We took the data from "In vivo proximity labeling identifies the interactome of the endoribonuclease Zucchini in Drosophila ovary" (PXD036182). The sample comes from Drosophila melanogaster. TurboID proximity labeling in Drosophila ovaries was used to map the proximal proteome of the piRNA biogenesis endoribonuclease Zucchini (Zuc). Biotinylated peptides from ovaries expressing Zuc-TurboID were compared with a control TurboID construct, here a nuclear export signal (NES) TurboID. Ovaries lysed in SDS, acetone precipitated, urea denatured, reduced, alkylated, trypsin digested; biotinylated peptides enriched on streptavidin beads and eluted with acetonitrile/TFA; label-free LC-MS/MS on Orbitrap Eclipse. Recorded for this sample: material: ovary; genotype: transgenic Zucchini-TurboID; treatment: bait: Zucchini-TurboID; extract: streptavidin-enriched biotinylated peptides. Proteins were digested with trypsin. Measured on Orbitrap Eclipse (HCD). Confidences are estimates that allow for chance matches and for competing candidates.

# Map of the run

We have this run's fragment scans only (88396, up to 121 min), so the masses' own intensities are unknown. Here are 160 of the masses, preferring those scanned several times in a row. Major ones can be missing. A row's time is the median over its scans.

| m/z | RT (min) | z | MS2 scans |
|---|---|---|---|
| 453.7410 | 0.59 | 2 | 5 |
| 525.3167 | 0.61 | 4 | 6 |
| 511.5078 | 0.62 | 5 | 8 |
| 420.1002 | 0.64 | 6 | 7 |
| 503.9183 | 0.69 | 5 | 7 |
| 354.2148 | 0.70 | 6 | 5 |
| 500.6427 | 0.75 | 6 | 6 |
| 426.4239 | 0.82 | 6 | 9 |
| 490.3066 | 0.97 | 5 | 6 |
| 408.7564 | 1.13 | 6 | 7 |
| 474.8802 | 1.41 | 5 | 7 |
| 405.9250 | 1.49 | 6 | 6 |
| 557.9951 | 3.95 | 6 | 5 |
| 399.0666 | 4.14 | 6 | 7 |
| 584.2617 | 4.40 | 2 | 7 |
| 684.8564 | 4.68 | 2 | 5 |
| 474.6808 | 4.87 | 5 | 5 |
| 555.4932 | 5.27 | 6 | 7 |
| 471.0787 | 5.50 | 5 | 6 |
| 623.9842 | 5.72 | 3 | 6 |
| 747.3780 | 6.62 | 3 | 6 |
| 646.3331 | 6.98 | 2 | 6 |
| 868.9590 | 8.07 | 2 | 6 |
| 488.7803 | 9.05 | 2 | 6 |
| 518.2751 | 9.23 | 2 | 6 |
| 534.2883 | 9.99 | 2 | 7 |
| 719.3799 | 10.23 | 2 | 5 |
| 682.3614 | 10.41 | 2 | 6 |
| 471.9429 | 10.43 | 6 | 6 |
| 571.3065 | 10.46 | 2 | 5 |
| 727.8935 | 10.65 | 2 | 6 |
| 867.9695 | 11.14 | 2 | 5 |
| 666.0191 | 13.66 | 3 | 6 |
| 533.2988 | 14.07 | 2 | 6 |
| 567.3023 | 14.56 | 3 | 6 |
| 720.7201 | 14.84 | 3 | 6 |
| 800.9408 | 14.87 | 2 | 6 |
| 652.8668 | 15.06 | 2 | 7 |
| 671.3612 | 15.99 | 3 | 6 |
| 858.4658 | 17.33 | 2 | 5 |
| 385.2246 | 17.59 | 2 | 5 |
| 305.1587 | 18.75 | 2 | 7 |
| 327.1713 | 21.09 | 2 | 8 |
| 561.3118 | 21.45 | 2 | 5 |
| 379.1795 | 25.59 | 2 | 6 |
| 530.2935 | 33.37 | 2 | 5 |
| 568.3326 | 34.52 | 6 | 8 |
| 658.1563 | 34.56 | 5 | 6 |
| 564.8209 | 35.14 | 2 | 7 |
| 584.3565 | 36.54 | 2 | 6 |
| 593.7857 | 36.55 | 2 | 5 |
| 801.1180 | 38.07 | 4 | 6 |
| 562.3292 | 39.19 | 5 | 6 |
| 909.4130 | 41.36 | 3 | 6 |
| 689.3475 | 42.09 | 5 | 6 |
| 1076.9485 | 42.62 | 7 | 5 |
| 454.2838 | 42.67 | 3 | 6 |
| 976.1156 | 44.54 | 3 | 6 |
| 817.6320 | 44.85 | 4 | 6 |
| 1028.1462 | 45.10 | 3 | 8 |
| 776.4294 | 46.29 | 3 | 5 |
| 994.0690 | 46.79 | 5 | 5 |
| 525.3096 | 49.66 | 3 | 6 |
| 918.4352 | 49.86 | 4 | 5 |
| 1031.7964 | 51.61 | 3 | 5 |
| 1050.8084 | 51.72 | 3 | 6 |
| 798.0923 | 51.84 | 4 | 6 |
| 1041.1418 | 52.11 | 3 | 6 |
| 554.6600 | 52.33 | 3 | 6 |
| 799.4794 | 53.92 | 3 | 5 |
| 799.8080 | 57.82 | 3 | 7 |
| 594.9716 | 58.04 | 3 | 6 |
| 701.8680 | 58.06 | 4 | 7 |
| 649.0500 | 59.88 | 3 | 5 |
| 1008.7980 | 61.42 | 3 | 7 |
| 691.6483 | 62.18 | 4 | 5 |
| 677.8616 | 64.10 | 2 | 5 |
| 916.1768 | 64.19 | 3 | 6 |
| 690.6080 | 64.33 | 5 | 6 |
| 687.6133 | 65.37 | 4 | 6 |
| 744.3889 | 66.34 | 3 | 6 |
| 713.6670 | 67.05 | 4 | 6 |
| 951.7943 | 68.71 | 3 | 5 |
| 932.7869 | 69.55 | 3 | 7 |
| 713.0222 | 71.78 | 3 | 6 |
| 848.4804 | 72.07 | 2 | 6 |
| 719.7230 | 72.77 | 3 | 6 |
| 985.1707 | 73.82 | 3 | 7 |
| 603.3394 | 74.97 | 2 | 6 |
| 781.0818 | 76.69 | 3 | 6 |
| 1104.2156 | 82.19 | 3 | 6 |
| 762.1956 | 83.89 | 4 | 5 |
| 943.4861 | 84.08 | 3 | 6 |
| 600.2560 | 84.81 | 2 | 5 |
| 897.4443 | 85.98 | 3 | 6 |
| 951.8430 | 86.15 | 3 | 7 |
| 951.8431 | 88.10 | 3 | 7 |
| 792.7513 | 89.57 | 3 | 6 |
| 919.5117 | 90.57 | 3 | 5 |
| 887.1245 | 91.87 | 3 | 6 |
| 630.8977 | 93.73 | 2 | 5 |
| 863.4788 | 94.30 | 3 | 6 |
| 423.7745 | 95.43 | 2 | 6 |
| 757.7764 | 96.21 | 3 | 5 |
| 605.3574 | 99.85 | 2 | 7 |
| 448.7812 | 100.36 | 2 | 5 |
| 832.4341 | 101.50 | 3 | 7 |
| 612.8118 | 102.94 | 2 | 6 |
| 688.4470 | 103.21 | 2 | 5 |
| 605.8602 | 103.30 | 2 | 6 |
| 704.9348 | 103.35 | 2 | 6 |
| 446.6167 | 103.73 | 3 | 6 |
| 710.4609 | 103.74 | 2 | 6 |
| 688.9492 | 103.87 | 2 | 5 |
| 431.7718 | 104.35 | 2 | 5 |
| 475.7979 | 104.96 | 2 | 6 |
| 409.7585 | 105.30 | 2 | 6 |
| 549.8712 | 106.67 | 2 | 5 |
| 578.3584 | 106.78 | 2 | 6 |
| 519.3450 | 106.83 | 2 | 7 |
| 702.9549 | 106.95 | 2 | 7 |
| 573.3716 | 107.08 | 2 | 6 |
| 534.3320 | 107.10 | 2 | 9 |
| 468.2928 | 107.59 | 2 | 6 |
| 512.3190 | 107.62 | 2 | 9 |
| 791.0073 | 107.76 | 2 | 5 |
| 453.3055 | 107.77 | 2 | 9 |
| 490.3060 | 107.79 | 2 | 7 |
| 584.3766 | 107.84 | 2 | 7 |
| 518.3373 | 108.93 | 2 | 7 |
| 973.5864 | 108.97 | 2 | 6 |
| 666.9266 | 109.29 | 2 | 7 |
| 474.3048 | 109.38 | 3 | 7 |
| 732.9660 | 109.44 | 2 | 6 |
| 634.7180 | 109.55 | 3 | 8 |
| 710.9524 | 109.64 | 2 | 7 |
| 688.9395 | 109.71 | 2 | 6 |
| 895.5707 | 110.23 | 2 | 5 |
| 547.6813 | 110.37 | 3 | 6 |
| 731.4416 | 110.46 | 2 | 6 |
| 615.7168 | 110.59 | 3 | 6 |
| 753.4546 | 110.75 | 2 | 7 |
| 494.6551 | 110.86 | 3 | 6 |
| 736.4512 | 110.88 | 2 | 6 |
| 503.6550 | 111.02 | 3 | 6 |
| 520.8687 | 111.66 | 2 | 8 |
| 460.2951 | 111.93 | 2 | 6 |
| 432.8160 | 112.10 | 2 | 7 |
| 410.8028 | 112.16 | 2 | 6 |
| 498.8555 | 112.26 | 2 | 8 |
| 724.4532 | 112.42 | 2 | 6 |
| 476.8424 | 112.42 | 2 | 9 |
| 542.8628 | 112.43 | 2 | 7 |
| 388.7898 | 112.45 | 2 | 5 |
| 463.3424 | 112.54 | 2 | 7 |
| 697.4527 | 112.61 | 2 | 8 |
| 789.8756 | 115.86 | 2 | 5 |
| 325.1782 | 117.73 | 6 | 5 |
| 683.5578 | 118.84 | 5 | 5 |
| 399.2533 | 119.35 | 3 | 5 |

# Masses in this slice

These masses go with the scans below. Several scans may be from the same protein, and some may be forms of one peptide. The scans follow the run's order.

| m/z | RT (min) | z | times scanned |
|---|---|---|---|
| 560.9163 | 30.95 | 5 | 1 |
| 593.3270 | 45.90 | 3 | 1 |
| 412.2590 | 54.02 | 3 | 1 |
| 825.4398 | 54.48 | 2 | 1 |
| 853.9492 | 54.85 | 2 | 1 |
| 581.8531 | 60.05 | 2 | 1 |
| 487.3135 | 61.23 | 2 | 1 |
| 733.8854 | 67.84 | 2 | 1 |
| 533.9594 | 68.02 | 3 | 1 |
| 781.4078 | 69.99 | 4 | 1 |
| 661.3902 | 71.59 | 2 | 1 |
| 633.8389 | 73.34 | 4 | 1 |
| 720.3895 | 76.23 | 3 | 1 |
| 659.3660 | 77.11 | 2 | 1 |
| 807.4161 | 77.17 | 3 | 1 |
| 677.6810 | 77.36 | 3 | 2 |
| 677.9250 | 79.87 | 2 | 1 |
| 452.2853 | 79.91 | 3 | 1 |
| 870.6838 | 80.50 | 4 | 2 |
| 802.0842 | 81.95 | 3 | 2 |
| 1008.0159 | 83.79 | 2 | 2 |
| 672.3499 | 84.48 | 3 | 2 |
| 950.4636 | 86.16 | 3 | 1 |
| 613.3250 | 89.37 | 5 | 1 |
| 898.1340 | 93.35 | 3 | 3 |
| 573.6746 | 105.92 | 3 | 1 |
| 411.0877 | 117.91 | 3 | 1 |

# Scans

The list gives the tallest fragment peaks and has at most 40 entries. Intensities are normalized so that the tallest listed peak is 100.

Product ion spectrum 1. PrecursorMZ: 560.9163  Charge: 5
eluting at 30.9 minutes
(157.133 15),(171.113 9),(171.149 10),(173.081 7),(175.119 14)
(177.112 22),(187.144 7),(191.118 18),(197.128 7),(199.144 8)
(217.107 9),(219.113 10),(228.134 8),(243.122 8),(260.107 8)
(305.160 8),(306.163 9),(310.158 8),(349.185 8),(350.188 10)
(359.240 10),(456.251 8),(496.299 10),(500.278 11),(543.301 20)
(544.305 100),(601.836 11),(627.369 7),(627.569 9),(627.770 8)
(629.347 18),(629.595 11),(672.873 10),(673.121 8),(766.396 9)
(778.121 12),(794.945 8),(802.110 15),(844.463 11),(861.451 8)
Peak assignments: {"175.12": "y(1) +R", "359.24": "y(3) +AL", "496.30": "y(4) +H", "844.46": "y(22)³⁺", "171.11": "b(2) +LG"}
Peptide matches:
1. LGVQYAKRTVVGSNARC[Carbamidomethyl]IAFLHALR (0.60)
From: Translation initiation factor eIF2B subunit delta (eIF2Bdelta, Q9W1Q8), if the peptide is right

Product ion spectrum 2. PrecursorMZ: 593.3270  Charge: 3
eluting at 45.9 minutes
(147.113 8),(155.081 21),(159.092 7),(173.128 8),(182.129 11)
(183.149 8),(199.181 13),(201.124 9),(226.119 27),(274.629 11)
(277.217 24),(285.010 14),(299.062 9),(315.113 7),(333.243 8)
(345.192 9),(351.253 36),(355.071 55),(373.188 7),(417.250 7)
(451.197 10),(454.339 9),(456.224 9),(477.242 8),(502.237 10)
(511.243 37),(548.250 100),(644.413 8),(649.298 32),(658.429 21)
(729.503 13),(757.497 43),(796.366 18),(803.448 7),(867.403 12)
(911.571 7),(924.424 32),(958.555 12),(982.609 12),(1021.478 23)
Peak assignments: {"147.11": "y(1) +K", "451.20": "y(4) +GC[Carbamidomethyl]S", "548.25": "y(5) +P", "274.63": "y(5)²⁺", "649.30": "y(6) +T", "796.37": "y(7) +F", "867.40": "y(8) +A", "924.42": "y(9) +G", "1021.48": "y(10) +P", "511.24": "y(10)²⁺", "454.34": "b(4)", "658.43": "b(6) +FG", "757.50": "b(7) +V", "911.57": "b(9) +PG", "982.61": "b(10) +A", "502.24": "y(10)-H2O²⁺", "729.50": "a(7)", "155.08": "int(PG)", "226.12": "int(PGA)", "315.11": "int(PGC[Carbamidomethyl])", "373.19": "int(PGAF)", "417.25": "int(IFGV)"}
Peptide matches:
1. KVIIFGVPGAFTPGC[Carbamidomethyl]SK (0.99)
From: Peroxiredoxin-5 (Prx5, Q960M4)

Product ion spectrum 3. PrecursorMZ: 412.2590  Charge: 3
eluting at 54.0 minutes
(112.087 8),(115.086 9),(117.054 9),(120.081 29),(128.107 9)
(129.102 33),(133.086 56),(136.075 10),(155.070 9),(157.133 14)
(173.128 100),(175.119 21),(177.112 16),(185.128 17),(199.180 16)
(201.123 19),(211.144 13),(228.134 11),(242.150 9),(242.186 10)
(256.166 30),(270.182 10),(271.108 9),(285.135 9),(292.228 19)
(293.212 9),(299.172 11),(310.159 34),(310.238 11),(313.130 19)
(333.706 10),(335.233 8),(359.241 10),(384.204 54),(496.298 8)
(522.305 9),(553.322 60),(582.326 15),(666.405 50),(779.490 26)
Peak assignments: {"175.12": "y(1) +R", "359.24": "y(3) +LA", "496.30": "y(4) +H", "553.32": "y(5) +G", "666.41": "y(6) +I", "333.71": "y(6)²⁺", "779.49": "y(7) +L", "201.12": "b(2) +SI", "173.13": "a(2)", "256.17": "int(IAA)", "112.09": "immonium R-NH3"}
Peptide matches:
1. SIAALLIGHLAR (0.99)
From: tRNA (32-2'-O)-methyltransferase regulator THADA (THADA, Q9VWB9)

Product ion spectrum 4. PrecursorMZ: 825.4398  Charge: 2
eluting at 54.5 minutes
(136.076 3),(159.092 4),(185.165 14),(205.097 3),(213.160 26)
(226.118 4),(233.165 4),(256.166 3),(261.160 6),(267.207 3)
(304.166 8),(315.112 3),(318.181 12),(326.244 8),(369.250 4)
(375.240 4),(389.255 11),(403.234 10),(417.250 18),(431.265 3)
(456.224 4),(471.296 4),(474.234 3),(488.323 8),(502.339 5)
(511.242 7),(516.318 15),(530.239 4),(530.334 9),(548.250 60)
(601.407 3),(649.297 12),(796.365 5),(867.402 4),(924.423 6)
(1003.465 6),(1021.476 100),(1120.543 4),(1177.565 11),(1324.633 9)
Against scan 2, the neutral mass is about 128.09 Da lighter. Recurring here: scan 2's y(5), y(6), y(7), y(8), y(9), y(10) and y(10)²⁺. Shifted by that mass: scan 2's b(4) to 326.24 (b(3) here), b(6) to 530.33 (b(5) here).
Peak assignments: {"548.25": "y(5)", "649.30": "y(6) +T", "796.37": "y(7) +F", "867.40": "y(8) +A", "924.42": "y(9) +G", "1021.48": "y(10) +P", "511.24": "y(10)²⁺", "1120.54": "y(11) +V", "1177.57": "y(12) +G", "1324.63": "y(13) +F", "213.16": "b(2) +VI", "326.24": "b(3) +I", "530.33": "b(5) +FG", "530.24": "y(5)-H2O", "1003.47": "y(10)-H2O", "185.17": "a(2)", "502.34": "a(5)", "205.10": "int(FG)", "226.12": "int(PGA)", "233.17": "int(IF-CO)", "261.16": "int(IF)", "304.17": "int(FGV)", "315.11": "int(PGC[Carbamidomethyl])", "318.18": "int(IFG)", "417.25": "int(IFGV)", "431.27": "int(IIFG)", "474.23": "int(PGAFT)"}
Peptide matches:
1. VIIFGVPGAFTPGC[Carbamidomethyl]SK (0.99)
From: Peroxiredoxin-5 (Prx5, Q960M4)

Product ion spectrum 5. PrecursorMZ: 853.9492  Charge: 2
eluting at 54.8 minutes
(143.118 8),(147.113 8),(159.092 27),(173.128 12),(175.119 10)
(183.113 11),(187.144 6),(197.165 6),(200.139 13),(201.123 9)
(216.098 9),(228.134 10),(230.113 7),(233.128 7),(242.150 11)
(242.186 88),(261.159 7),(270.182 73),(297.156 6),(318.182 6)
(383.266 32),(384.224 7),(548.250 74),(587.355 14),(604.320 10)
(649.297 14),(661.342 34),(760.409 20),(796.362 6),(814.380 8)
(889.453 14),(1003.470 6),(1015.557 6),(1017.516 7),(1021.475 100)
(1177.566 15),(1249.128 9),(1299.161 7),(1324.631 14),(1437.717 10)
Against scan 4, the neutral mass is about 57.02 Da heavier. Recurring here: scan 4's y(5), y(6), y(7), y(10), y(12) and y(13). Moved by the same mass: that scan's b(2) to 270.18, b(3) to 383.27, b(5) to 587.36.
Peak assignments: {"147.11": "y(1) +K", "548.25": "y(5)", "649.30": "y(6) +T", "796.36": "y(7) +F", "1021.48": "y(10) +PGA", "1177.57": "y(12) +GV", "1324.63": "y(13) +F", "1437.72": "y(14) +I", "270.18": "b(2) +[Carbamidomethyl]-VI", "383.27": "b(3) +I", "587.36": "b(5) +FG", "1003.47": "y(10)-H2O", "242.19": "a(2)", "261.16": "int(IF)", "318.18": "int(IFG)"}
Peptide matches:
1. [Carbamidomethyl]-VIIFGVPGAFTPGC[Carbamidomethyl]SK (0.70)
From: Peroxiredoxin-5 (Prx5, Q960M4), if the peptide is right

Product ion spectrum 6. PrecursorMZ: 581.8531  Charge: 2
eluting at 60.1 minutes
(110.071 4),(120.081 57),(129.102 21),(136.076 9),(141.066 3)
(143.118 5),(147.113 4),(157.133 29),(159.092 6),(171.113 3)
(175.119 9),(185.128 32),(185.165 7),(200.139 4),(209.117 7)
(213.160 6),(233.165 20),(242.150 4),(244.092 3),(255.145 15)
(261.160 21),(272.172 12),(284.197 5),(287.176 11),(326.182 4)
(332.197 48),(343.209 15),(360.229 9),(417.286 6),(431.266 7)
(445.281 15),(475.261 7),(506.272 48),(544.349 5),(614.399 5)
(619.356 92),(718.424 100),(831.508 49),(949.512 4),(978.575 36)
Peak assignments: {"175.12": "y(1) +R", "272.17": "y(2) +P", "343.21": "y(3) +A", "506.27": "y(4) +Y", "619.36": "y(5) +I", "718.42": "y(6) +V", "831.51": "y(7) +L", "978.58": "y(8) +F", "185.13": "b(2) +AL", "332.20": "b(3) +F", "445.28": "b(4) +L", "544.35": "b(5) +V", "255.15": "y(2)-NH3", "326.18": "y(3)-NH3", "157.13": "a(2)", "417.29": "a(4)", "185.17": "int(LV-CO)", "213.16": "int(LV)", "233.17": "int(LF-CO)", "261.16": "int(LF)", "360.23": "int(FLV)", "120.08": "immonium F", "136.08": "immonium Y"}
Peptide matches:
1. ALFLVIYAPR (0.99)
From: Rab3 GTPase-activating protein non-catalytic subunit (Rab3-GAP, Q9VKB9)

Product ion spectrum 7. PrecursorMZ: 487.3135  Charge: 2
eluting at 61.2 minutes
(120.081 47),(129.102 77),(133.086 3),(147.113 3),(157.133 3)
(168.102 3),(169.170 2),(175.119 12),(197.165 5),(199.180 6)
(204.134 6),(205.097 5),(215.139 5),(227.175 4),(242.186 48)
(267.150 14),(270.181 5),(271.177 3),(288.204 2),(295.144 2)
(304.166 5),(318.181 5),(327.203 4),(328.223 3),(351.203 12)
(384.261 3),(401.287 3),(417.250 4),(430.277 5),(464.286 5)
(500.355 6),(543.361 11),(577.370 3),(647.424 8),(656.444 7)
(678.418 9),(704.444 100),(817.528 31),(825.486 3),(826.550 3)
Peak assignments: {"175.12": "y(1) +R", "288.20": "y(2) +I", "430.28": "y(4) +AA", "543.36": "y(5) +L", "656.44": "y(6) +L", "826.55": "y(8) +GL", "205.10": "b(2) +FG", "318.18": "b(3) +L", "271.18": "y(2)-NH3", "120.08": "immonium F"}
Peptide matches:
1. FGLLLAAIR (0.95)
From: tRNA (32-2'-O)-methyltransferase regulator THADA (THADA, Q9VWB9)

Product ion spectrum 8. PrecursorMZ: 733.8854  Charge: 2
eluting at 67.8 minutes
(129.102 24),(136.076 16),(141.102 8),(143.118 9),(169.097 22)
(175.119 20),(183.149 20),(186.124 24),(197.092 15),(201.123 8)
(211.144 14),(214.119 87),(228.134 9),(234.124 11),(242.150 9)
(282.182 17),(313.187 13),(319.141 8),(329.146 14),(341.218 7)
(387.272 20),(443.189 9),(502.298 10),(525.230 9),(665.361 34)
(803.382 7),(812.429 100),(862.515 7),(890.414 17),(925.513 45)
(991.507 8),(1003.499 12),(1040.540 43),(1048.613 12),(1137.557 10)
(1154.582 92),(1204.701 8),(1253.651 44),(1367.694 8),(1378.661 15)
Peak assignments: {"175.12": "y(1) +R", "387.27": "y(3) +LV", "502.30": "y(4) +D", "665.36": "y(5) +Y", "812.43": "y(6) +F", "925.51": "y(7) +I", "1040.54": "y(8) +D", "1154.58": "y(9) +N", "1253.65": "y(10) +V", "1367.69": "y(11) +N", "214.12": "b(2) +VN", "313.19": "b(3) +V", "1137.56": "y(9)-NH3", "197.09": "b(2)-NH3", "525.23": "b(5)-NH3", "186.12": "a(2)", "329.15": "int(VND)", "443.19": "int(NVND)", "136.08": "immonium Y"}
Peptide matches:
1. VNVNDIFYDLVR (0.99)
From: Ras-related protein Rap1 (Rap1, P08645)

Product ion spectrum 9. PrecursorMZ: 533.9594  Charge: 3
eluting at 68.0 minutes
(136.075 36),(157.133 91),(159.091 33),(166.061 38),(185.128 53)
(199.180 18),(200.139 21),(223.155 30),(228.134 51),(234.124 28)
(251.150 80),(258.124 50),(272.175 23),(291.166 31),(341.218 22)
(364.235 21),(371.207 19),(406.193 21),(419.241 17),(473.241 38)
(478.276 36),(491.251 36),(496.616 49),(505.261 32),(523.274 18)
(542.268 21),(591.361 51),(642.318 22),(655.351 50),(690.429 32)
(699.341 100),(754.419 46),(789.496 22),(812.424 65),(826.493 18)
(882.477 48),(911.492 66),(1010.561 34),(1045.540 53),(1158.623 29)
Peak assignments: {"542.27": "y(4)", "655.35": "y(5) +L", "754.42": "y(6) +V", "882.48": "y(7) +Q", "1045.54": "y(8) +Y", "523.27": "y(8)²⁺", "1158.62": "y(9) +L", "185.13": "b(2) +AL", "157.13": "a(2)", "341.22": "int(QVL)", "371.21": "int(LAW)", "136.08": "immonium Y", "159.09": "immonium W"}
Peptide matches:
1. ALAWLYQVLEHTR (0.99)
From: Heparanase (Dmel\CG14309, Q9VE79)

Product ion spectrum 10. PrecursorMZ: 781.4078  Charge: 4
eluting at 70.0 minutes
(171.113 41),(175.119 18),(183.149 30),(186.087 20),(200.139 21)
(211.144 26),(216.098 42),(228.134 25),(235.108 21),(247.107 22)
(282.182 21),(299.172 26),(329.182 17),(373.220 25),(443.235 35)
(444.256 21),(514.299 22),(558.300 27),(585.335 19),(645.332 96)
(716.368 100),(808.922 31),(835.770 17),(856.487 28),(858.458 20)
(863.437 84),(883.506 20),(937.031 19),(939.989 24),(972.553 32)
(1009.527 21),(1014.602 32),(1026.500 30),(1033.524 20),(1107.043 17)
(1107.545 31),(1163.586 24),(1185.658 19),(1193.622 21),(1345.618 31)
Peak assignments: {"175.12": "y(1) +R", "373.22": "y(3) +PT", "444.26": "y(4) +A", "558.30": "y(5) +N", "645.33": "y(6) +S", "716.37": "y(7) +A", "863.44": "y(8) +F", "1026.50": "y(9) +Y", "1345.62": "y(12) +GDF", "1107.04": "y(20)²⁺", "1163.59": "y(21)²⁺ +L", "171.11": "b(2) +AV", "186.09": "int(AN)", "200.14": "int(NL-CO)", "216.10": "int(TN)", "228.13": "int(NL)", "299.17": "int(NLA)", "329.18": "int(TNL)", "1107.55": "y(20)²⁺ iso1"}
Peptide matches:
1. AVTNLANLLGDAHIKFVGDFYFASNAPTR (0.90)
From: Heparanase (Dmel\CG14309, Q9VE79)

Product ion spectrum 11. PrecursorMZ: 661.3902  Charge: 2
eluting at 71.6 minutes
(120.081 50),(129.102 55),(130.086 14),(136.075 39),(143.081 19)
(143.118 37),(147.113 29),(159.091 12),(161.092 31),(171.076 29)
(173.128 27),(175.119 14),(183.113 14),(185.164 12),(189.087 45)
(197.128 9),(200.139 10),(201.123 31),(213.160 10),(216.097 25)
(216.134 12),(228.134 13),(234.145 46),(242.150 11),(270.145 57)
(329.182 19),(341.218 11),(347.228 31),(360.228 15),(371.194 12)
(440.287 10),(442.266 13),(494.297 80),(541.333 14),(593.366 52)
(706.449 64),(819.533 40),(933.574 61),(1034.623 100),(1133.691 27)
Peak assignments: {"147.11": "y(1) +K", "234.15": "y(2) +S", "347.23": "y(3) +L", "494.30": "y(4) +F", "593.37": "y(5) +V", "706.45": "y(6) +L", "819.53": "y(7) +L", "933.57": "y(8) +N", "1034.62": "y(9) +T", "1133.69": "y(10) +V", "189.09": "b(2) +ST", "129.10": "y(1)-H2O", "130.09": "y(1)-NH3", "216.13": "y(2)-H2O", "171.08": "b(2)-H2O", "270.15": "b(3)-H2O", "371.19": "b(4)-H2O", "161.09": "a(2)", "173.13": "int(TV-CO)", "183.11": "int(TV-H2O)", "185.16": "int(LV-CO)", "200.14": "int(NL-CO)", "201.12": "int(TV)", "213.16": "int(LV)", "216.10": "int(TN)", "228.13": "int(NL)", "329.18": "int(TNL)", "341.22": "int(NLL)", "360.23": "int(LVF)", "440.29": "int(NLLV)", "442.27": "int(TNLL)", "120.08": "immonium F"}
Peptide matches:
1. STVTNLLVFLSK (0.99)
From: tRNA (32-2'-O)-methyltransferase regulator THADA (THADA, Q9VWB9)

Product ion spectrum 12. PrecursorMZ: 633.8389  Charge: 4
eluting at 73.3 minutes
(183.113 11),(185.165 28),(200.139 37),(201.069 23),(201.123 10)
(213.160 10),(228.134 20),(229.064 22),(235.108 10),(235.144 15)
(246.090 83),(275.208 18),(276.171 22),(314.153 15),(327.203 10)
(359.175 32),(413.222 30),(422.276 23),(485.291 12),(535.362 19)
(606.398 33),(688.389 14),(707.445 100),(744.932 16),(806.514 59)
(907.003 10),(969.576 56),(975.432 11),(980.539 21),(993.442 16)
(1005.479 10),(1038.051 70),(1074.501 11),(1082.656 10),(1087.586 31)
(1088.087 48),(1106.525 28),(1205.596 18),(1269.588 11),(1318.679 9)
Peak assignments: {"275.21": "y(2) +KK", "422.28": "y(3) +F", "535.36": "y(4) +L", "606.40": "y(5) +A", "707.45": "y(6) +T", "806.51": "y(7) +V", "969.58": "y(8) +Y", "485.29": "y(8)²⁺", "1082.66": "y(9) +L", "907.00": "y(15)²⁺", "980.54": "y(16)²⁺ +F", "1038.05": "y(17)²⁺ +D", "1087.59": "y(18)²⁺ +V", "246.09": "b(2) +MN", "359.18": "b(3) +L", "1005.48": "b(8)", "229.06": "b(2)-NH3", "183.11": "int(SL-H2O)", "185.17": "int(LV-CO)", "200.14": "int(NL-CO)", "201.12": "int(SL)", "213.16": "int(LV)", "228.13": "int(NL)", "235.11": "int(FS)", "276.17": "int(FK)", "327.20": "int(NLV)", "1088.09": "y(18)²⁺ iso1"}
Peptide matches:
1. MNLVDFERPNFSLYVTALFKK (0.99)
From: Heparanase (Dmel\CG14309, Q9VE79)

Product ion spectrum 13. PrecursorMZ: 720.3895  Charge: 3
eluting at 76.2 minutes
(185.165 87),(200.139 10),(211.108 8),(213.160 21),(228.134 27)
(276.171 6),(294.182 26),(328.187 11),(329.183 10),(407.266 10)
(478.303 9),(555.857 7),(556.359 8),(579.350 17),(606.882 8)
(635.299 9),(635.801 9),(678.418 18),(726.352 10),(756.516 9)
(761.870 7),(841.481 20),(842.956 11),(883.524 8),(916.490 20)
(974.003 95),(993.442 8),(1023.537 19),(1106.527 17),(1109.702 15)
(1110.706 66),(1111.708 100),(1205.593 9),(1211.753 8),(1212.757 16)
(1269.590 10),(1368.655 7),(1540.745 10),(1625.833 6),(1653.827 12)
Peak assignments: {"294.18": "y(2) +FK", "407.27": "y(3) +L", "478.30": "y(4) +A", "579.35": "y(5) +T", "678.42": "y(6) +V", "841.48": "y(7) +Y", "842.96": "y(14)²⁺", "916.49": "y(15)²⁺ +F", "974.00": "y(16)²⁺ +D", "1023.54": "y(17)²⁺ +V", "213.16": "b(2) +LV", "328.19": "b(3) +D", "1205.59": "b(10)", "276.17": "y(2)-H2O", "185.17": "a(2)"}
Peptide matches:
1. LVDFERPNFSLYVTALFK (0.99)
From: Heparanase (Dmel\CG14309, Q9VE79)

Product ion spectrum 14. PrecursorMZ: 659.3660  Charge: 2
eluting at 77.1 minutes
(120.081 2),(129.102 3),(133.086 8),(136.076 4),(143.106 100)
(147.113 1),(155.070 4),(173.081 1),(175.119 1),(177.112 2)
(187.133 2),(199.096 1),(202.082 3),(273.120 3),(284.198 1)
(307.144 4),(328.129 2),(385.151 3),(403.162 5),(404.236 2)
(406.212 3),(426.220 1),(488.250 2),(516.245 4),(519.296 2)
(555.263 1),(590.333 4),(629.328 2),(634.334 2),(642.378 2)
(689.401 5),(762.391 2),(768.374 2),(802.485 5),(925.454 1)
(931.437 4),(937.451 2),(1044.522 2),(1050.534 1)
Peak assignments: {"147.11": "y(1) +K", "307.14": "y(2) +C[Carbamidomethyl]", "406.21": "y(3) +V", "519.30": "y(4) +I", "590.33": "y(5) +A", "689.40": "y(6) +V", "802.49": "y(7) +L", "403.16": "b(4)", "516.25": "b(5) +L", "629.33": "b(6) +L", "129.10": "y(1)-H2O", "328.13": "b(3)-H2O", "385.15": "b(4)-H2O", "488.25": "a(5)", "284.20": "int(GLL)", "120.08": "immonium F"}
Peptide matches:
1. [Gln->pyro-Glu]-QFSGLLVAIVC[Carbamidomethyl]K (0.99)
From: Rab3 GTPase-activating protein non-catalytic subunit (Rab3-GAP, Q9VKB9)

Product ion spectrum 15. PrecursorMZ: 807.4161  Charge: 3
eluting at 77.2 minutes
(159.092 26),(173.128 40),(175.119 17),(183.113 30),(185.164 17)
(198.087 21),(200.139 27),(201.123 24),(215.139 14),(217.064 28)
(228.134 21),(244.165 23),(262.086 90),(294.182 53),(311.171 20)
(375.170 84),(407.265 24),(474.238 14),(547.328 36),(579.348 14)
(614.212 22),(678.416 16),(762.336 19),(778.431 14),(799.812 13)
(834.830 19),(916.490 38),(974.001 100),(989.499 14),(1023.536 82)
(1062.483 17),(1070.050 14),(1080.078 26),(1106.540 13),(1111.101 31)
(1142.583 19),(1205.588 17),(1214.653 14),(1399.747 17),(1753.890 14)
Compared with scan 13, the neutral mass is about 261.08 Da heavier. The peaks in common include scan 13's y(2), y(3), y(5), y(6), y(15)²⁺, y(16)²⁺ and y(17)²⁺. Moved by the same mass: that scan's b(2) to 474.24 (b(4) here).
Peak assignments: {"294.18": "y(2) +FK", "407.27": "y(3) +L", "579.35": "y(5) +TA", "678.42": "y(6) +V", "1399.75": "y(12)", "778.43": "y(13)²⁺ +R", "916.49": "y(15)²⁺ +FE", "974.00": "y(16)²⁺ +D", "1023.54": "y(17)²⁺ +V", "1080.08": "y(18)²⁺ +L", "262.09": "b(2) +M[Oxidation]N", "375.17": "b(3) +L", "474.24": "b(4) +V", "198.09": "b(2)-CH4SO", "311.17": "b(3)-CH4SO", "173.13": "int(SL-CO)", "183.11": "int(SL-H2O)", "200.14": "int(NL-CO)", "201.12": "int(SL)", "228.13": "int(NL)"}
Peptide matches:
1. M[Oxidation]NLVDFERPNFSLYVTALFK (0.99)
From: Heparanase (Dmel\CG14309, Q9VE79)

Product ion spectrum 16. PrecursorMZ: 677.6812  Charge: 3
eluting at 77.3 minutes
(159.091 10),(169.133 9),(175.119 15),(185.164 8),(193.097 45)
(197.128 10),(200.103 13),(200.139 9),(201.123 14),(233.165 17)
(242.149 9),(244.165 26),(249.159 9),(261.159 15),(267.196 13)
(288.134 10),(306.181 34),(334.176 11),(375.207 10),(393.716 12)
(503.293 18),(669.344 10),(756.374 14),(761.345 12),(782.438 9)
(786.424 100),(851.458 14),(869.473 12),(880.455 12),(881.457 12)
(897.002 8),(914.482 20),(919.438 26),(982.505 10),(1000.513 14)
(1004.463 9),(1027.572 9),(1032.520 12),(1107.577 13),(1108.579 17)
Peak assignments: {"175.12": "y(1) +R", "503.29": "y(4) +LSQ", "786.42": "y(6) +PW", "393.72": "y(6)²⁺", "914.48": "y(7) +Q", "1027.57": "y(8) +I", "761.35": "b(6)", "1004.46": "b(9) +GSV", "159.09": "immonium W"}
Peptide matches:
1. AGWM[Oxidation]LWGSVIQPWLSQR (0.90)
From: Transmembrane protein 208 (Tmem208, A1ZA77)

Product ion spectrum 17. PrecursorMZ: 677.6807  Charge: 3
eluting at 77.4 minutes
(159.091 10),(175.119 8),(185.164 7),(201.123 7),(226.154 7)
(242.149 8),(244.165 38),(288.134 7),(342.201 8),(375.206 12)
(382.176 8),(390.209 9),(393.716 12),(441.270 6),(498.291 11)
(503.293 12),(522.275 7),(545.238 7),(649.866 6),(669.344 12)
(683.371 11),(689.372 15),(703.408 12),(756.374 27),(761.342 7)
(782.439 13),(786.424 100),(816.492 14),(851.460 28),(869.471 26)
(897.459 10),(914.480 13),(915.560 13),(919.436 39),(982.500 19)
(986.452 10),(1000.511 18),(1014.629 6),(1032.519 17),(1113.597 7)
Same precursor as scan 16 and at about the same time. Shared peaks include that scan's b(6), y(1), y(4), y(6), y(6)²⁺ and y(7).
Peak assignments: {"175.12": "y(1) +R", "390.21": "y(3) +SQ", "503.29": "y(4) +L", "689.37": "y(5) +W", "786.42": "y(6) +P", "393.72": "y(6)²⁺", "914.48": "y(7) +Q", "761.34": "b(6)", "897.46": "y(7)-NH3", "986.45": "b(9)-H2O", "159.09": "immonium W"}
Peptide matches:
1. AGWM[Oxidation]LWGSVIQPWLSQR (0.90)
From: Transmembrane protein 208 (Tmem208, A1ZA77)

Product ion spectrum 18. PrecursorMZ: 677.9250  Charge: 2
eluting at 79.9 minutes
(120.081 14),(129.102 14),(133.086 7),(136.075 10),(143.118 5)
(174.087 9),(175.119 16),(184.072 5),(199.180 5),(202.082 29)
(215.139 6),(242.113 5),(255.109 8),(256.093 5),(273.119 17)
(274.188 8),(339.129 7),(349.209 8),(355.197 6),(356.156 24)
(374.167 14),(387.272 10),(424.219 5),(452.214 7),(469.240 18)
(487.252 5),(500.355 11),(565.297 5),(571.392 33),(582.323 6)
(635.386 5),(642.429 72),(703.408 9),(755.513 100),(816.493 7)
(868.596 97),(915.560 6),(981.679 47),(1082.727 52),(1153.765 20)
Peak assignments: {"175.12": "y(1) +R", "274.19": "y(2) +V", "387.27": "y(3) +I", "500.36": "y(4) +L", "571.39": "y(5) +A", "642.43": "y(6) +A", "755.51": "y(7) +L", "868.60": "y(8) +L", "981.68": "y(9) +L", "1082.73": "y(10) +T", "1153.77": "y(11) +A", "202.08": "b(2) +NS", "273.12": "b(3) +A", "374.17": "b(4) +T", "487.25": "b(5) +L", "184.07": "b(2)-H2O", "255.11": "b(3)-H2O", "256.09": "b(3)-NH3", "356.16": "b(4)-H2O", "469.24": "b(5)-H2O", "582.32": "b(6)-H2O", "174.09": "a(2)", "215.14": "int(TL)"}
Peptide matches:
1. NSATLLLAALIVR (0.99)
From: tRNA (32-2'-O)-methyltransferase regulator THADA (THADA, Q9VWB9)

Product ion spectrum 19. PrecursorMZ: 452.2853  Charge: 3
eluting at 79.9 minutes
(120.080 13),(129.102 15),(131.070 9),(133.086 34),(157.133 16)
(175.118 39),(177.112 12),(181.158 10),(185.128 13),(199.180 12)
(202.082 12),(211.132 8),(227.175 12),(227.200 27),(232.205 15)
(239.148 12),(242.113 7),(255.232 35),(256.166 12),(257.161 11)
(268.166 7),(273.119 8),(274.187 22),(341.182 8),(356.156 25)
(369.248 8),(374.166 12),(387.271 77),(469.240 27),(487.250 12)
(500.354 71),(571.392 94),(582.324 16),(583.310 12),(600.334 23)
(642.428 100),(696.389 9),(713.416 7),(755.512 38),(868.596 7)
Same neutral mass as scan 18, at another charge and at about the same time. The peaks in common include scan 18's y(1), y(2), y(3), y(4), y(5), y(6), y(7) and y(8).
Peak assignments: {"175.12": "y(1) +R", "274.19": "y(2) +V", "387.27": "y(3) +I", "500.35": "y(4) +L", "571.39": "y(5) +A", "642.43": "y(6) +A", "755.51": "y(7) +L", "868.60": "y(8) +L", "202.08": "b(2) +NS", "273.12": "b(3) +A", "374.17": "b(4) +T", "487.25": "b(5) +L", "600.33": "b(6) +L", "713.42": "b(7) +L", "257.16": "y(2)-NH3", "356.16": "b(4)-H2O", "469.24": "b(5)-H2O", "582.32": "b(6)-H2O", "583.31": "b(6)-NH3", "696.39": "b(7)-NH3", "157.13": "int(LA-CO)", "185.13": "int(LA)", "199.18": "int(LL-CO)", "227.18": "int(LL)", "256.17": "int(LAA)", "369.25": "int(LLAA)"}
Peptide matches:
1. NSATLLLAALIVR (0.99)
From: tRNA (32-2'-O)-methyltransferase regulator THADA (THADA, Q9VWB9)

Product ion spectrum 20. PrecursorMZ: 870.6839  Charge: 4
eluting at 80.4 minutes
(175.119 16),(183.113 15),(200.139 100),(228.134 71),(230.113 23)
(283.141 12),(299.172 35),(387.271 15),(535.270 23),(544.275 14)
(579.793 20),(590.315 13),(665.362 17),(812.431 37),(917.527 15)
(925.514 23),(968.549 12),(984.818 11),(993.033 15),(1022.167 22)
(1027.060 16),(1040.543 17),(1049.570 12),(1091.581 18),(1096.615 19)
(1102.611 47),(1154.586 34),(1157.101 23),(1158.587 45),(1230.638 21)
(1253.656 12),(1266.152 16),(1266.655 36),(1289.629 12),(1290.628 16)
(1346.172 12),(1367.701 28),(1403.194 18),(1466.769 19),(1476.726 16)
Against scan 8, this peptide measures about 2012.95 Da heavier. The peaks in common include that scan's y(3), y(5), y(6), y(7), y(8), y(9), y(10) and y(11).
Peak assignments: {"175.12": "y(1) +R", "387.27": "y(3) +LV", "665.36": "y(5) +YD", "812.43": "y(6) +F", "925.51": "y(7) +I", "1040.54": "y(8) +D", "1154.59": "y(9) +N", "1253.66": "y(10) +V", "1367.70": "y(11) +N", "1466.77": "y(12) +V", "1027.06": "y(18)²⁺", "1091.58": "y(19)²⁺ +E", "1157.10": "y(20)²⁺ +M", "1230.64": "y(21)²⁺ +F", "1266.15": "y(22)²⁺ +A", "1346.17": "y(23)²⁺ +C[Carbamidomethyl]", "1403.19": "y(24)²⁺ +N", "1476.73": "y(25)²⁺ +F", "984.82": "y(25)³⁺", "228.13": "b(2) +NL", "299.17": "b(3) +A", "200.14": "a(2)", "230.11": "int(TQ)", "1266.66": "y(22)²⁺ iso1"}
Peptide matches:
1. NLATQFNC[Carbamidomethyl]AFMETSAKAKVNVNDIFYDLVR (0.99)
From: Ras-related protein Rap1 (Rap1, P08645)

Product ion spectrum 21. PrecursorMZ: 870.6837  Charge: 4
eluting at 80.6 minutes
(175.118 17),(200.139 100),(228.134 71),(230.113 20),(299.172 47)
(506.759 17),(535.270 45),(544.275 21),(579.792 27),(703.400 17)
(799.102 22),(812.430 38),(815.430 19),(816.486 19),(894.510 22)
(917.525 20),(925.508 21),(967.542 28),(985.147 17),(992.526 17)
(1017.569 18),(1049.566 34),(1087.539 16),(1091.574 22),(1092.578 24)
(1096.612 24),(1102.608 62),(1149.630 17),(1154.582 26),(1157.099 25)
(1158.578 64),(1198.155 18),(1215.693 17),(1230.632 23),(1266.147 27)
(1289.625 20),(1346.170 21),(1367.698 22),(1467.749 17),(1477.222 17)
The same precursor as scan 20 and at about the same time. Recurring here: scan 20's y(7), y(9), y(11), y(19)²⁺, y(20)²⁺, y(21)²⁺, y(22)²⁺ and y(23)²⁺.
Peak assignments: {"175.12": "y(1) +R", "812.43": "y(6)", "925.51": "y(7) +I", "1154.58": "y(9) +ND", "1367.70": "y(11) +NV", "1091.57": "y(19)²⁺", "1157.10": "y(20)²⁺ +M", "1230.63": "y(21)²⁺ +F", "1266.15": "y(22)²⁺ +A", "1346.17": "y(23)²⁺ +C[Carbamidomethyl]", "228.13": "b(2) +NL", "299.17": "b(3) +A", "967.54": "y(17)-H2O²⁺", "200.14": "a(2)", "230.11": "int(TQ)"}
Peptide matches:
1. NLATQFNC[Carbamidomethyl]AFMETSAKAKVNVNDIFYDLVR (0.90)
From: Ras-related protein Rap1 (Rap1, P08645)

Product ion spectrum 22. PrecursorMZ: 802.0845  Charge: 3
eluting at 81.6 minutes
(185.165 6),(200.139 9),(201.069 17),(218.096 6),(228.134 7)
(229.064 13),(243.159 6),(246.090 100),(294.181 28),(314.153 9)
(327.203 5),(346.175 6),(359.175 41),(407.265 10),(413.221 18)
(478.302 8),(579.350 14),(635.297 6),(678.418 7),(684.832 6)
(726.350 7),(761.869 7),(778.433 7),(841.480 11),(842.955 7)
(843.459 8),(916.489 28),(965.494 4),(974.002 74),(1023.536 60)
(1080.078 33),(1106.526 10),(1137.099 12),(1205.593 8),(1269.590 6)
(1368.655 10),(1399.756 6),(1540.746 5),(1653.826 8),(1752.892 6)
Relative to scan 15, this peptide measures about 15.99 Da lighter. Shared peaks include that scan's y(5), y(6), y(12), y(13)²⁺, y(15)²⁺, y(16)²⁺, y(17)²⁺ and y(18)²⁺. Moved by the same mass: scan 15's b(2) to 246.09, b(3) to 359.18.
Peak assignments: {"294.18": "y(2) +FK", "407.27": "y(3) +L", "478.30": "y(4) +A", "579.35": "y(5) +T", "678.42": "y(6) +V", "841.48": "y(7) +Y", "1399.76": "y(12)", "778.43": "y(13)²⁺ +R", "842.96": "y(14)²⁺ +E", "916.49": "y(15)²⁺ +F", "974.00": "y(16)²⁺ +D", "1023.54": "y(17)²⁺ +V", "1080.08": "y(18)²⁺ +L", "1137.10": "y(19)²⁺ +N", "246.09": "b(2) +MN", "359.18": "b(3) +L", "965.49": "y(16)-NH3²⁺", "229.06": "b(2)-NH3", "218.10": "a(2)", "200.14": "int(NL-CO)", "228.13": "int(NL)", "327.20": "int(NLV)", "843.46": "y(14)²⁺ iso1"}
Peptide matches:
1. MNLVDFERPNFSLYVTALFK (0.99)
From: Heparanase (Dmel\CG14309, Q9VE79)

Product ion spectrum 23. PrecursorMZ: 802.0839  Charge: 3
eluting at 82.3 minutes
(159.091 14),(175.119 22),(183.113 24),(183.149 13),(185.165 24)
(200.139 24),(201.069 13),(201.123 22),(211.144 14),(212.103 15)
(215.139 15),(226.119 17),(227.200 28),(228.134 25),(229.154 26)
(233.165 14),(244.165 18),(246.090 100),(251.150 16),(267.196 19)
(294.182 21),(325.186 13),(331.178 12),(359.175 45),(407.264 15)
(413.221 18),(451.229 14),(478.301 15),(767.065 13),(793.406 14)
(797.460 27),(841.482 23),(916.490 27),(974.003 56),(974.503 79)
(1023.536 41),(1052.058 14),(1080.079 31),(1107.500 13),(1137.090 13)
The same precursor as scan 22. The peaks in common include that scan's y(3), y(4), y(7), y(15)²⁺, y(16)²⁺, y(17)²⁺, y(18)²⁺ and y(19)²⁺.
Peak assignments: {"294.18": "y(2) +FK", "407.26": "y(3) +L", "478.30": "y(4) +A", "841.48": "y(7) +YVT", "916.49": "y(15)²⁺", "974.00": "y(16)²⁺ +D", "1023.54": "y(17)²⁺ +V", "1080.08": "y(18)²⁺ +L", "1137.09": "y(19)²⁺ +N", "246.09": "b(2) +MN", "359.18": "b(3) +L", "331.18": "a(3)", "183.11": "int(SL-H2O)", "200.14": "int(NL-CO)", "201.12": "int(SL)", "212.10": "int(PN)", "228.13": "int(NL)", "974.50": "y(16)²⁺ iso1"}
Peptide matches:
1. MNLVDFERPNFSLYVTALFK (0.90)
From: Heparanase (Dmel\CG14309, Q9VE79)

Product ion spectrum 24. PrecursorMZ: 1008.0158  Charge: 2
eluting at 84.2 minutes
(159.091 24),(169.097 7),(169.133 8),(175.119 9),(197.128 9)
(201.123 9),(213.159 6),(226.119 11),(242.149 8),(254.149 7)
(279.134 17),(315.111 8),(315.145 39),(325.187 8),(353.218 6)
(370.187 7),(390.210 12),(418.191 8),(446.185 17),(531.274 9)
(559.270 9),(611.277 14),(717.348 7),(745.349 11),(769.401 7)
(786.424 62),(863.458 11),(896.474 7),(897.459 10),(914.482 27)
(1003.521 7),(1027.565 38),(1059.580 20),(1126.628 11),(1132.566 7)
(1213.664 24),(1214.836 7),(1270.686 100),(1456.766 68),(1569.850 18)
Against scan 17, this peptide measures about 16.00 Da lighter. Recurring here: that scan's y(1), y(3), y(6) and y(7). Shifted by that mass: that scan's b(6) to 745.35.
Peak assignments: {"175.12": "y(1) +R", "390.21": "y(3) +SQ", "786.42": "y(6) +PWL", "914.48": "y(7) +Q", "1027.57": "y(8) +I", "1126.63": "y(9) +V", "1213.66": "y(10) +S", "1270.69": "y(11) +G", "1456.77": "y(12) +W", "1569.85": "y(13) +L", "315.15": "b(3) +AGW", "446.19": "b(4) +M", "559.27": "b(5) +L", "745.35": "b(6) +W", "769.40": "y(6)-NH3", "896.47": "y(7)-H2O", "897.46": "y(7)-NH3", "418.19": "a(4)", "531.27": "a(5)", "717.35": "a(6)", "201.12": "int(LS)", "213.16": "int(VI)", "226.12": "int(QP)", "242.15": "int(IQ)", "159.09": "immonium W"}
Peptide matches:
1. AGWMLWGSVIQPWLSQR (0.99)
From: Transmembrane protein 208 (Tmem208, A1ZA77)

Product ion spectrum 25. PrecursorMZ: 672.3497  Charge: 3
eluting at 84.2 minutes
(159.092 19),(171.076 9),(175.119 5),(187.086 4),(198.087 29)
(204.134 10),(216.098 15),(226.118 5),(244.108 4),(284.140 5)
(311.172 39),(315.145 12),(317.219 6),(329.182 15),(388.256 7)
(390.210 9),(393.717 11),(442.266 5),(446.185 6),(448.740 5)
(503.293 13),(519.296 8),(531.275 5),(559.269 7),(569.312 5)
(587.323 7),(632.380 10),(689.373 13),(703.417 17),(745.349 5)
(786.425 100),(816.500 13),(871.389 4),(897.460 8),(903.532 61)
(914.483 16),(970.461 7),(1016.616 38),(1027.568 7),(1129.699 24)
Same neutral mass as scan 24, in a different charge state and at about the same time. The peaks in common include scan 24's b(4), b(5), b(6), y(1), y(3), y(6), y(7) and y(8).
Peak assignments: {"175.12": "y(1) +R", "390.21": "y(3) +SQ", "503.29": "y(4) +L", "689.37": "y(5) +W", "786.43": "y(6) +P", "393.72": "y(6)²⁺", "914.48": "y(7) +Q", "1027.57": "y(8) +I", "315.15": "b(3) +AGW", "446.19": "b(4) +M", "559.27": "b(5) +L", "745.35": "b(6) +W", "897.46": "y(7)-NH3", "448.74": "y(7)-H2O²⁺", "871.39": "b(8)-H2O", "970.46": "b(9)-H2O", "531.28": "a(5)", "198.09": "int(SQ-H2O)", "216.10": "int(SQ)", "226.12": "int(QP)", "244.11": "int(GW)", "284.14": "int(PW)", "311.17": "int(LSQ-H2O)", "329.18": "int(LSQ)", "159.09": "immonium W"}
Peptide matches:
1. AGWMLWGSVIQPWLSQR (0.99)
From: Transmembrane protein 208 (Tmem208, A1ZA77)

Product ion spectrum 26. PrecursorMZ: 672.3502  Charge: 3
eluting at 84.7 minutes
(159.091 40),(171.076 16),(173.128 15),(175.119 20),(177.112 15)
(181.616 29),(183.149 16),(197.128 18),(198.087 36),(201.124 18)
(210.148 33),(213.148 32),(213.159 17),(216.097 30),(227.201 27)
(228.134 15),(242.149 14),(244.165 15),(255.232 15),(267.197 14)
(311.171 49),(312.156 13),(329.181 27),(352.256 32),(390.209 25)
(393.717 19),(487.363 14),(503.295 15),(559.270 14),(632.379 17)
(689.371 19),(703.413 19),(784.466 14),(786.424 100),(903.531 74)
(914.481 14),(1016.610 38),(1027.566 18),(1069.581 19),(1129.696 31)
The same precursor as scan 25 and at about the same time. The peaks in common include that scan's y(1), y(3), y(4), y(5), y(6), y(6)²⁺, y(7) and y(8).
Peak assignments: {"175.12": "y(1) +R", "390.21": "y(3) +SQ", "503.30": "y(4) +L", "689.37": "y(5) +W", "786.42": "y(6) +P", "393.72": "y(6)²⁺", "914.48": "y(7) +Q", "1027.57": "y(8) +I", "559.27": "b(5)", "311.17": "int(LSQ-H2O)", "329.18": "int(LSQ)", "159.09": "immonium W"}
Peptide matches:
1. AGWMLWGSVIQPWLSQR (0.99)
From: Transmembrane protein 208 (Tmem208, A1ZA77)

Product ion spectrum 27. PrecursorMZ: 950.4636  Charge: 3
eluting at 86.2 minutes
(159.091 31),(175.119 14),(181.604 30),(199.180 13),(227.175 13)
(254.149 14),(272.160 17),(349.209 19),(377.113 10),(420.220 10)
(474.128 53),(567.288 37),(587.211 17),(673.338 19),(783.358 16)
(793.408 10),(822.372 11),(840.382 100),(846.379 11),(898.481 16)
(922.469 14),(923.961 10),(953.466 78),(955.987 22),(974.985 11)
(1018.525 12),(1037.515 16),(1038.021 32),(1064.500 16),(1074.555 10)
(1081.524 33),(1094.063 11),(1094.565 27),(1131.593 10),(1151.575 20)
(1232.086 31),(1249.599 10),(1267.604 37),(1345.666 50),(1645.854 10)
Peak assignments: {"175.12": "y(1) +R", "420.22": "y(4) +GTS", "567.29": "y(5) +F", "783.36": "y(7) +TD", "840.38": "y(8) +G", "953.47": "y(9) +L", "1081.52": "y(10) +Q", "1267.60": "y(11) +W", "227.18": "b(2) +IL", "922.47": "b(8)", "822.37": "y(8)-H2O", "1064.50": "y(10)-NH3", "1249.60": "y(11)-H2O", "1074.56": "b(10)-H2O", "199.18": "a(2)", "254.15": "int(GIT-H2O)", "272.16": "int(GIT)", "377.11": "int(TDC[Carbamidomethyl])", "159.09": "immonium W"}
Peptide matches:
1. ILNTSYMVGITDC[Carbamidomethyl]IWQLGTDFGTSR as its M+1 isotope (0.90)
From: Heparanase (Dmel\CG14309, Q9VE79)

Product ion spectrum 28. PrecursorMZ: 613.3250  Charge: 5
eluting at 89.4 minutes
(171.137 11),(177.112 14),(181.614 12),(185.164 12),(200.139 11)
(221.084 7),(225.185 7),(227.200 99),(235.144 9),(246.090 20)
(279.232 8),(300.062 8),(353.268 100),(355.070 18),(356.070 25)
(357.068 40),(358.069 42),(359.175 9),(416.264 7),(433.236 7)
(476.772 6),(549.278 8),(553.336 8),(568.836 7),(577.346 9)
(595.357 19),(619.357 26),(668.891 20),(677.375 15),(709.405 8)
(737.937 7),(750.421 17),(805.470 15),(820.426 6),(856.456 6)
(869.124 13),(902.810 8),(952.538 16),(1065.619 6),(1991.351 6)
Compared with scan 12, the neutral mass is about 530.26 Da heavier. Shared peaks include that scan's b(2) and b(3). Moved by the same mass, divided by the ion's charge: scan 12's y(2) to 805.47 (y(7) here), y(3) to 952.54 (y(8) here), y(4) to 1065.62 (y(9) here), y(8)²⁺ to 750.42 (y(13)²⁺ here).
Peak assignments: {"549.28": "y(5)", "677.38": "y(6) +K", "805.47": "y(7) +K", "952.54": "y(8) +F", "476.77": "y(8)²⁺", "1065.62": "y(9) +L", "568.84": "y(10)²⁺ +A", "619.36": "y(11)²⁺ +T", "668.89": "y(12)²⁺ +V", "750.42": "y(13)²⁺ +Y", "869.12": "y(22)³⁺", "246.09": "b(2) +MN", "359.18": "b(3) +L"}
Peptide matches:
1. MNLVDFERPNFSLYVTALFKKVMGSR (0.90)
From: Heparanase (Dmel\CG14309, Q9VE79)

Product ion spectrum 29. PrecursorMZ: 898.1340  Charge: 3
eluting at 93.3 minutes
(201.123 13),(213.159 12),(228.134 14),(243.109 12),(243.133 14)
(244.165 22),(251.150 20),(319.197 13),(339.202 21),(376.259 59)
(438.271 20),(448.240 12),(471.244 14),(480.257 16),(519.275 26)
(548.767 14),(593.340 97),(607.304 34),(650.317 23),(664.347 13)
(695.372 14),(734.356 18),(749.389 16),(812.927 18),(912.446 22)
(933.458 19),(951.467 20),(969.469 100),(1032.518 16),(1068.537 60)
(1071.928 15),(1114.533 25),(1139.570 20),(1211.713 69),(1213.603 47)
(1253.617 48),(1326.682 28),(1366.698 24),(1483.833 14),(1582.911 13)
Peak assignments: {"319.20": "y(3) +ATK", "448.24": "y(4) +E", "519.28": "y(5) +A", "650.32": "y(6) +M", "749.39": "y(7) +V", "912.45": "y(8) +Y", "969.47": "y(9) +G", "1068.54": "y(10) +V", "1139.57": "y(11) +A", "1253.62": "y(12) +N", "1366.70": "y(13) +I", "251.15": "b(2) +LH", "480.26": "b(5) +ATG", "593.34": "b(6) +I", "951.47": "b(9) +PC[Carbamidomethyl]T", "1114.53": "b(10) +Y", "1213.60": "b(11) +V", "607.30": "b(11)²⁺", "1326.68": "b(12) +L", "812.93": "b(15)²⁺ +INA", "933.46": "b(9)-H2O", "548.77": "b(10)-H2O²⁺", "213.16": "int(VL)", "228.13": "int(IN)", "734.36": "int(PC[Carbamidomethyl]TYVL)"}
Peptide matches:
1. LHATGIPC[Carbamidomethyl]TYVLINAVGYVMAEATK (0.99)
From: Translation initiation factor eIF2B subunit delta (eIF2Bdelta, Q9W1Q8)

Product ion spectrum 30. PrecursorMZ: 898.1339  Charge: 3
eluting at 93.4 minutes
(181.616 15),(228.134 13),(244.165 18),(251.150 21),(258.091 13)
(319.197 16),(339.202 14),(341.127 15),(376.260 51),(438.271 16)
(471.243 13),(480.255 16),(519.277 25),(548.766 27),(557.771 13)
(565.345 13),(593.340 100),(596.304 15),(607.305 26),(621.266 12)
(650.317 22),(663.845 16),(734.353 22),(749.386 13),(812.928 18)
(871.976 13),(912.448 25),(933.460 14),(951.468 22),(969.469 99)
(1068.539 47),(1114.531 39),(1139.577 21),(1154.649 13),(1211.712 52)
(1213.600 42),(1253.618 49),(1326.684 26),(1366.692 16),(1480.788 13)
Same precursor as scan 29 and at about the same time. Shared peaks include that scan's y(6), y(7), y(8), y(9), y(10), y(11), y(12) and y(13).
Peak assignments: {"319.20": "y(3) +ATK", "519.28": "y(5) +AE", "650.32": "y(6) +M", "749.39": "y(7) +V", "912.45": "y(8) +Y", "969.47": "y(9) +G", "1068.54": "y(10) +V", "1139.58": "y(11) +A", "1253.62": "y(12) +N", "1366.69": "y(13) +I", "251.15": "b(2) +LH", "480.26": "b(5) +ATG", "593.34": "b(6) +I", "951.47": "b(9) +PC[Carbamidomethyl]T", "1114.53": "b(10) +Y", "557.77": "b(10)²⁺", "1213.60": "b(11) +V", "607.31": "b(11)²⁺", "1326.68": "b(12) +L", "663.85": "b(12)²⁺", "812.93": "b(15)²⁺ +INA", "933.46": "b(9)-H2O", "548.77": "b(10)-H2O²⁺", "565.35": "a(6)", "228.13": "int(IN)", "258.09": "int(PC[Carbamidomethyl])", "621.27": "int(PC[Carbamidomethyl]TYV)", "734.35": "int(PC[Carbamidomethyl]TYVL)"}
Peptide matches:
1. LHATGIPC[Carbamidomethyl]TYVLINAVGYVMAEATK (0.99)
From: Translation initiation factor eIF2B subunit delta (eIF2Bdelta, Q9W1Q8)

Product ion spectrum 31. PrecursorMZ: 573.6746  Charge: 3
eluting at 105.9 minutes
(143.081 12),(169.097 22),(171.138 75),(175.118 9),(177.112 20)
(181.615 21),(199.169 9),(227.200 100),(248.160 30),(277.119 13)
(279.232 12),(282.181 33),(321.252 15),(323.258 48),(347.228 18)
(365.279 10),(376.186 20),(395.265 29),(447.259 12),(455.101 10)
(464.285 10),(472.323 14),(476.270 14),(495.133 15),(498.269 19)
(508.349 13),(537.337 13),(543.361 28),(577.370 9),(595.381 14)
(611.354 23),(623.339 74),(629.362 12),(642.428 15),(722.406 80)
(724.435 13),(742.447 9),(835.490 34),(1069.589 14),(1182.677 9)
Peak assignments: {"248.16": "y(2) +TK", "347.23": "y(3) +V", "476.27": "y(4) +E", "623.34": "y(5) +F", "722.41": "y(6) +V", "835.49": "y(7) +L", "1069.59": "y(9) +SF", "1182.68": "y(10) +L", "143.08": "b(2) +AA", "537.34": "b(6)", "282.18": "int(PAL)", "376.19": "int(VFE)", "395.27": "int(PALL)", "447.26": "int(SFLV)", "508.35": "int(PALLL)", "595.38": "int(PALLLS)"}
Peptide matches:
1. AAPALLLSFLVFEVTK (0.99)
From: Transmembrane protein 208 (Tmem208, A1ZA77)

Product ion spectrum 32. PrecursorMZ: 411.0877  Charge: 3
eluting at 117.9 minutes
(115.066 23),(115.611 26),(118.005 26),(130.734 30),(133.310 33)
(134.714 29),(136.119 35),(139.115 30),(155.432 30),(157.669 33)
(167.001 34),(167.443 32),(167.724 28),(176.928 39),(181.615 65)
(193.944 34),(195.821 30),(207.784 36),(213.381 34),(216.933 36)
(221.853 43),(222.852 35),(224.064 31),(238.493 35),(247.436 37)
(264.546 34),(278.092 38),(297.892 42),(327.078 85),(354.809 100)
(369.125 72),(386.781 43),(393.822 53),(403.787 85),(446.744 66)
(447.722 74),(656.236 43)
Peak assignments: none
Peptide matches: unidentified

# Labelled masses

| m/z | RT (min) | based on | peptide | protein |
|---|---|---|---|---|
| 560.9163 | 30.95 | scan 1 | LGVQYAKRTVVGSNARC[Carbamidomethyl]IAFLHALR (uncertain) | eIF2Bdelta, if the peptide is right |
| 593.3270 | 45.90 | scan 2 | KVIIFGVPGAFTPGC[Carbamidomethyl]SK | Prx5 |
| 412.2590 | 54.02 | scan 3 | SIAALLIGHLAR | THADA |
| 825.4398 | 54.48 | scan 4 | VIIFGVPGAFTPGC[Carbamidomethyl]SK | Prx5 |
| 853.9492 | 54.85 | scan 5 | [Carbamidomethyl]-VIIFGVPGAFTPGC[Carbamidomethyl]SK (uncertain) | Prx5, if the peptide is right |
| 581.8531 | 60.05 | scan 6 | ALFLVIYAPR | Rab3-GAP |
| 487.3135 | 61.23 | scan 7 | FGLLLAAIR | THADA |
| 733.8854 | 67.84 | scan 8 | VNVNDIFYDLVR | Rap1 |
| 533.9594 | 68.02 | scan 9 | ALAWLYQVLEHTR | Heparanase (Q9VE79) |
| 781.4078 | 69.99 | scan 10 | AVTNLANLLGDAHIKFVGDFYFASNAPTR | Heparanase (Q9VE79) |
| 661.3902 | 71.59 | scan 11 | STVTNLLVFLSK | THADA |
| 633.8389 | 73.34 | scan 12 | MNLVDFERPNFSLYVTALFKK | Heparanase (Q9VE79) |
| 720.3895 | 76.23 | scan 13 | LVDFERPNFSLYVTALFK | Heparanase (Q9VE79) |
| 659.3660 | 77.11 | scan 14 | [Gln->pyro-Glu]-QFSGLLVAIVC[Carbamidomethyl]K | Rab3-GAP |
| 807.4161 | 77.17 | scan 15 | M[Oxidation]NLVDFERPNFSLYVTALFK | Heparanase (Q9VE79) |
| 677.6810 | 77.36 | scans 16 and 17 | AGWM[Oxidation]LWGSVIQPWLSQR | Tmem208 |
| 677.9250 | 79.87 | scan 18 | NSATLLLAALIVR | THADA |
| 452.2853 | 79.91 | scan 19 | NSATLLLAALIVR | THADA |
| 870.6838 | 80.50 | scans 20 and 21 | NLATQFNC[Carbamidomethyl]AFMETSAKAKVNVNDIFYDLVR | Rap1 |
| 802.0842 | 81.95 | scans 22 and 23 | MNLVDFERPNFSLYVTALFK | Heparanase (Q9VE79) |
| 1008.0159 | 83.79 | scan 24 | AGWMLWGSVIQPWLSQR | Tmem208 |
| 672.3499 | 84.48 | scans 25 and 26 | AGWMLWGSVIQPWLSQR | Tmem208 |
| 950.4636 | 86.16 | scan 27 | ILNTSYMVGITDC[Carbamidomethyl]IWQLGTDFGTSR as its M+1 isotope | Heparanase (Q9VE79) |
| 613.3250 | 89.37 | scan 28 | MNLVDFERPNFSLYVTALFKKVMGSR | Heparanase (Q9VE79) |
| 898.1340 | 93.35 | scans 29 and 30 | LHATGIPC[Carbamidomethyl]TYVLINAVGYVMAEATK | eIF2Bdelta |
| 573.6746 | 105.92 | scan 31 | AAPALLLSFLVFEVTK | Tmem208 |
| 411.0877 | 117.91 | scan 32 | unknown | - |

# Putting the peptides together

- Scans 2 and 4: 2 peptides of Peroxiredoxin-5 (Prx5, Q960M4). These scans cover residues 65-81 of its 190 residues. Scan 5 may belong here too.
- Scans 3, 7, 11, 18 and 19: 4 peptides of tRNA (32-2'-O)-methyltransferase regulator THADA (THADA, Q9VWB9). These scans cover residues 257-268, 326-337, 487-495 and 1116-1128 of its 1746 residues.
- Scans 6 and 14: 2 peptides of Rab3 GTPase-activating protein non-catalytic subunit (Rab3-GAP, Q9VKB9). These scans cover residues 394-403 and 776-787 of its 1341 residues.
- Scans 8, 20 and 21: 2 peptides of Ras-related protein Rap1 (Rap1, P08645). These scans cover residues 133-162 of its 184 residues.
- Scans 9, 10, 12, 13, 15, 22, 23, 27 and 28: 7 peptides of Heparanase (Dmel\CG14309, Q9VE79). These scans cover residues 57-85, 127-151, 284-309 and 525-537 of its 966 residues.
- Scans 16, 17, 24, 25, 26 and 31: 2 peptides of Transmembrane protein 208 (Tmem208, A1ZA77). These scans cover residues 36-51 and 133-149 of its 174 residues.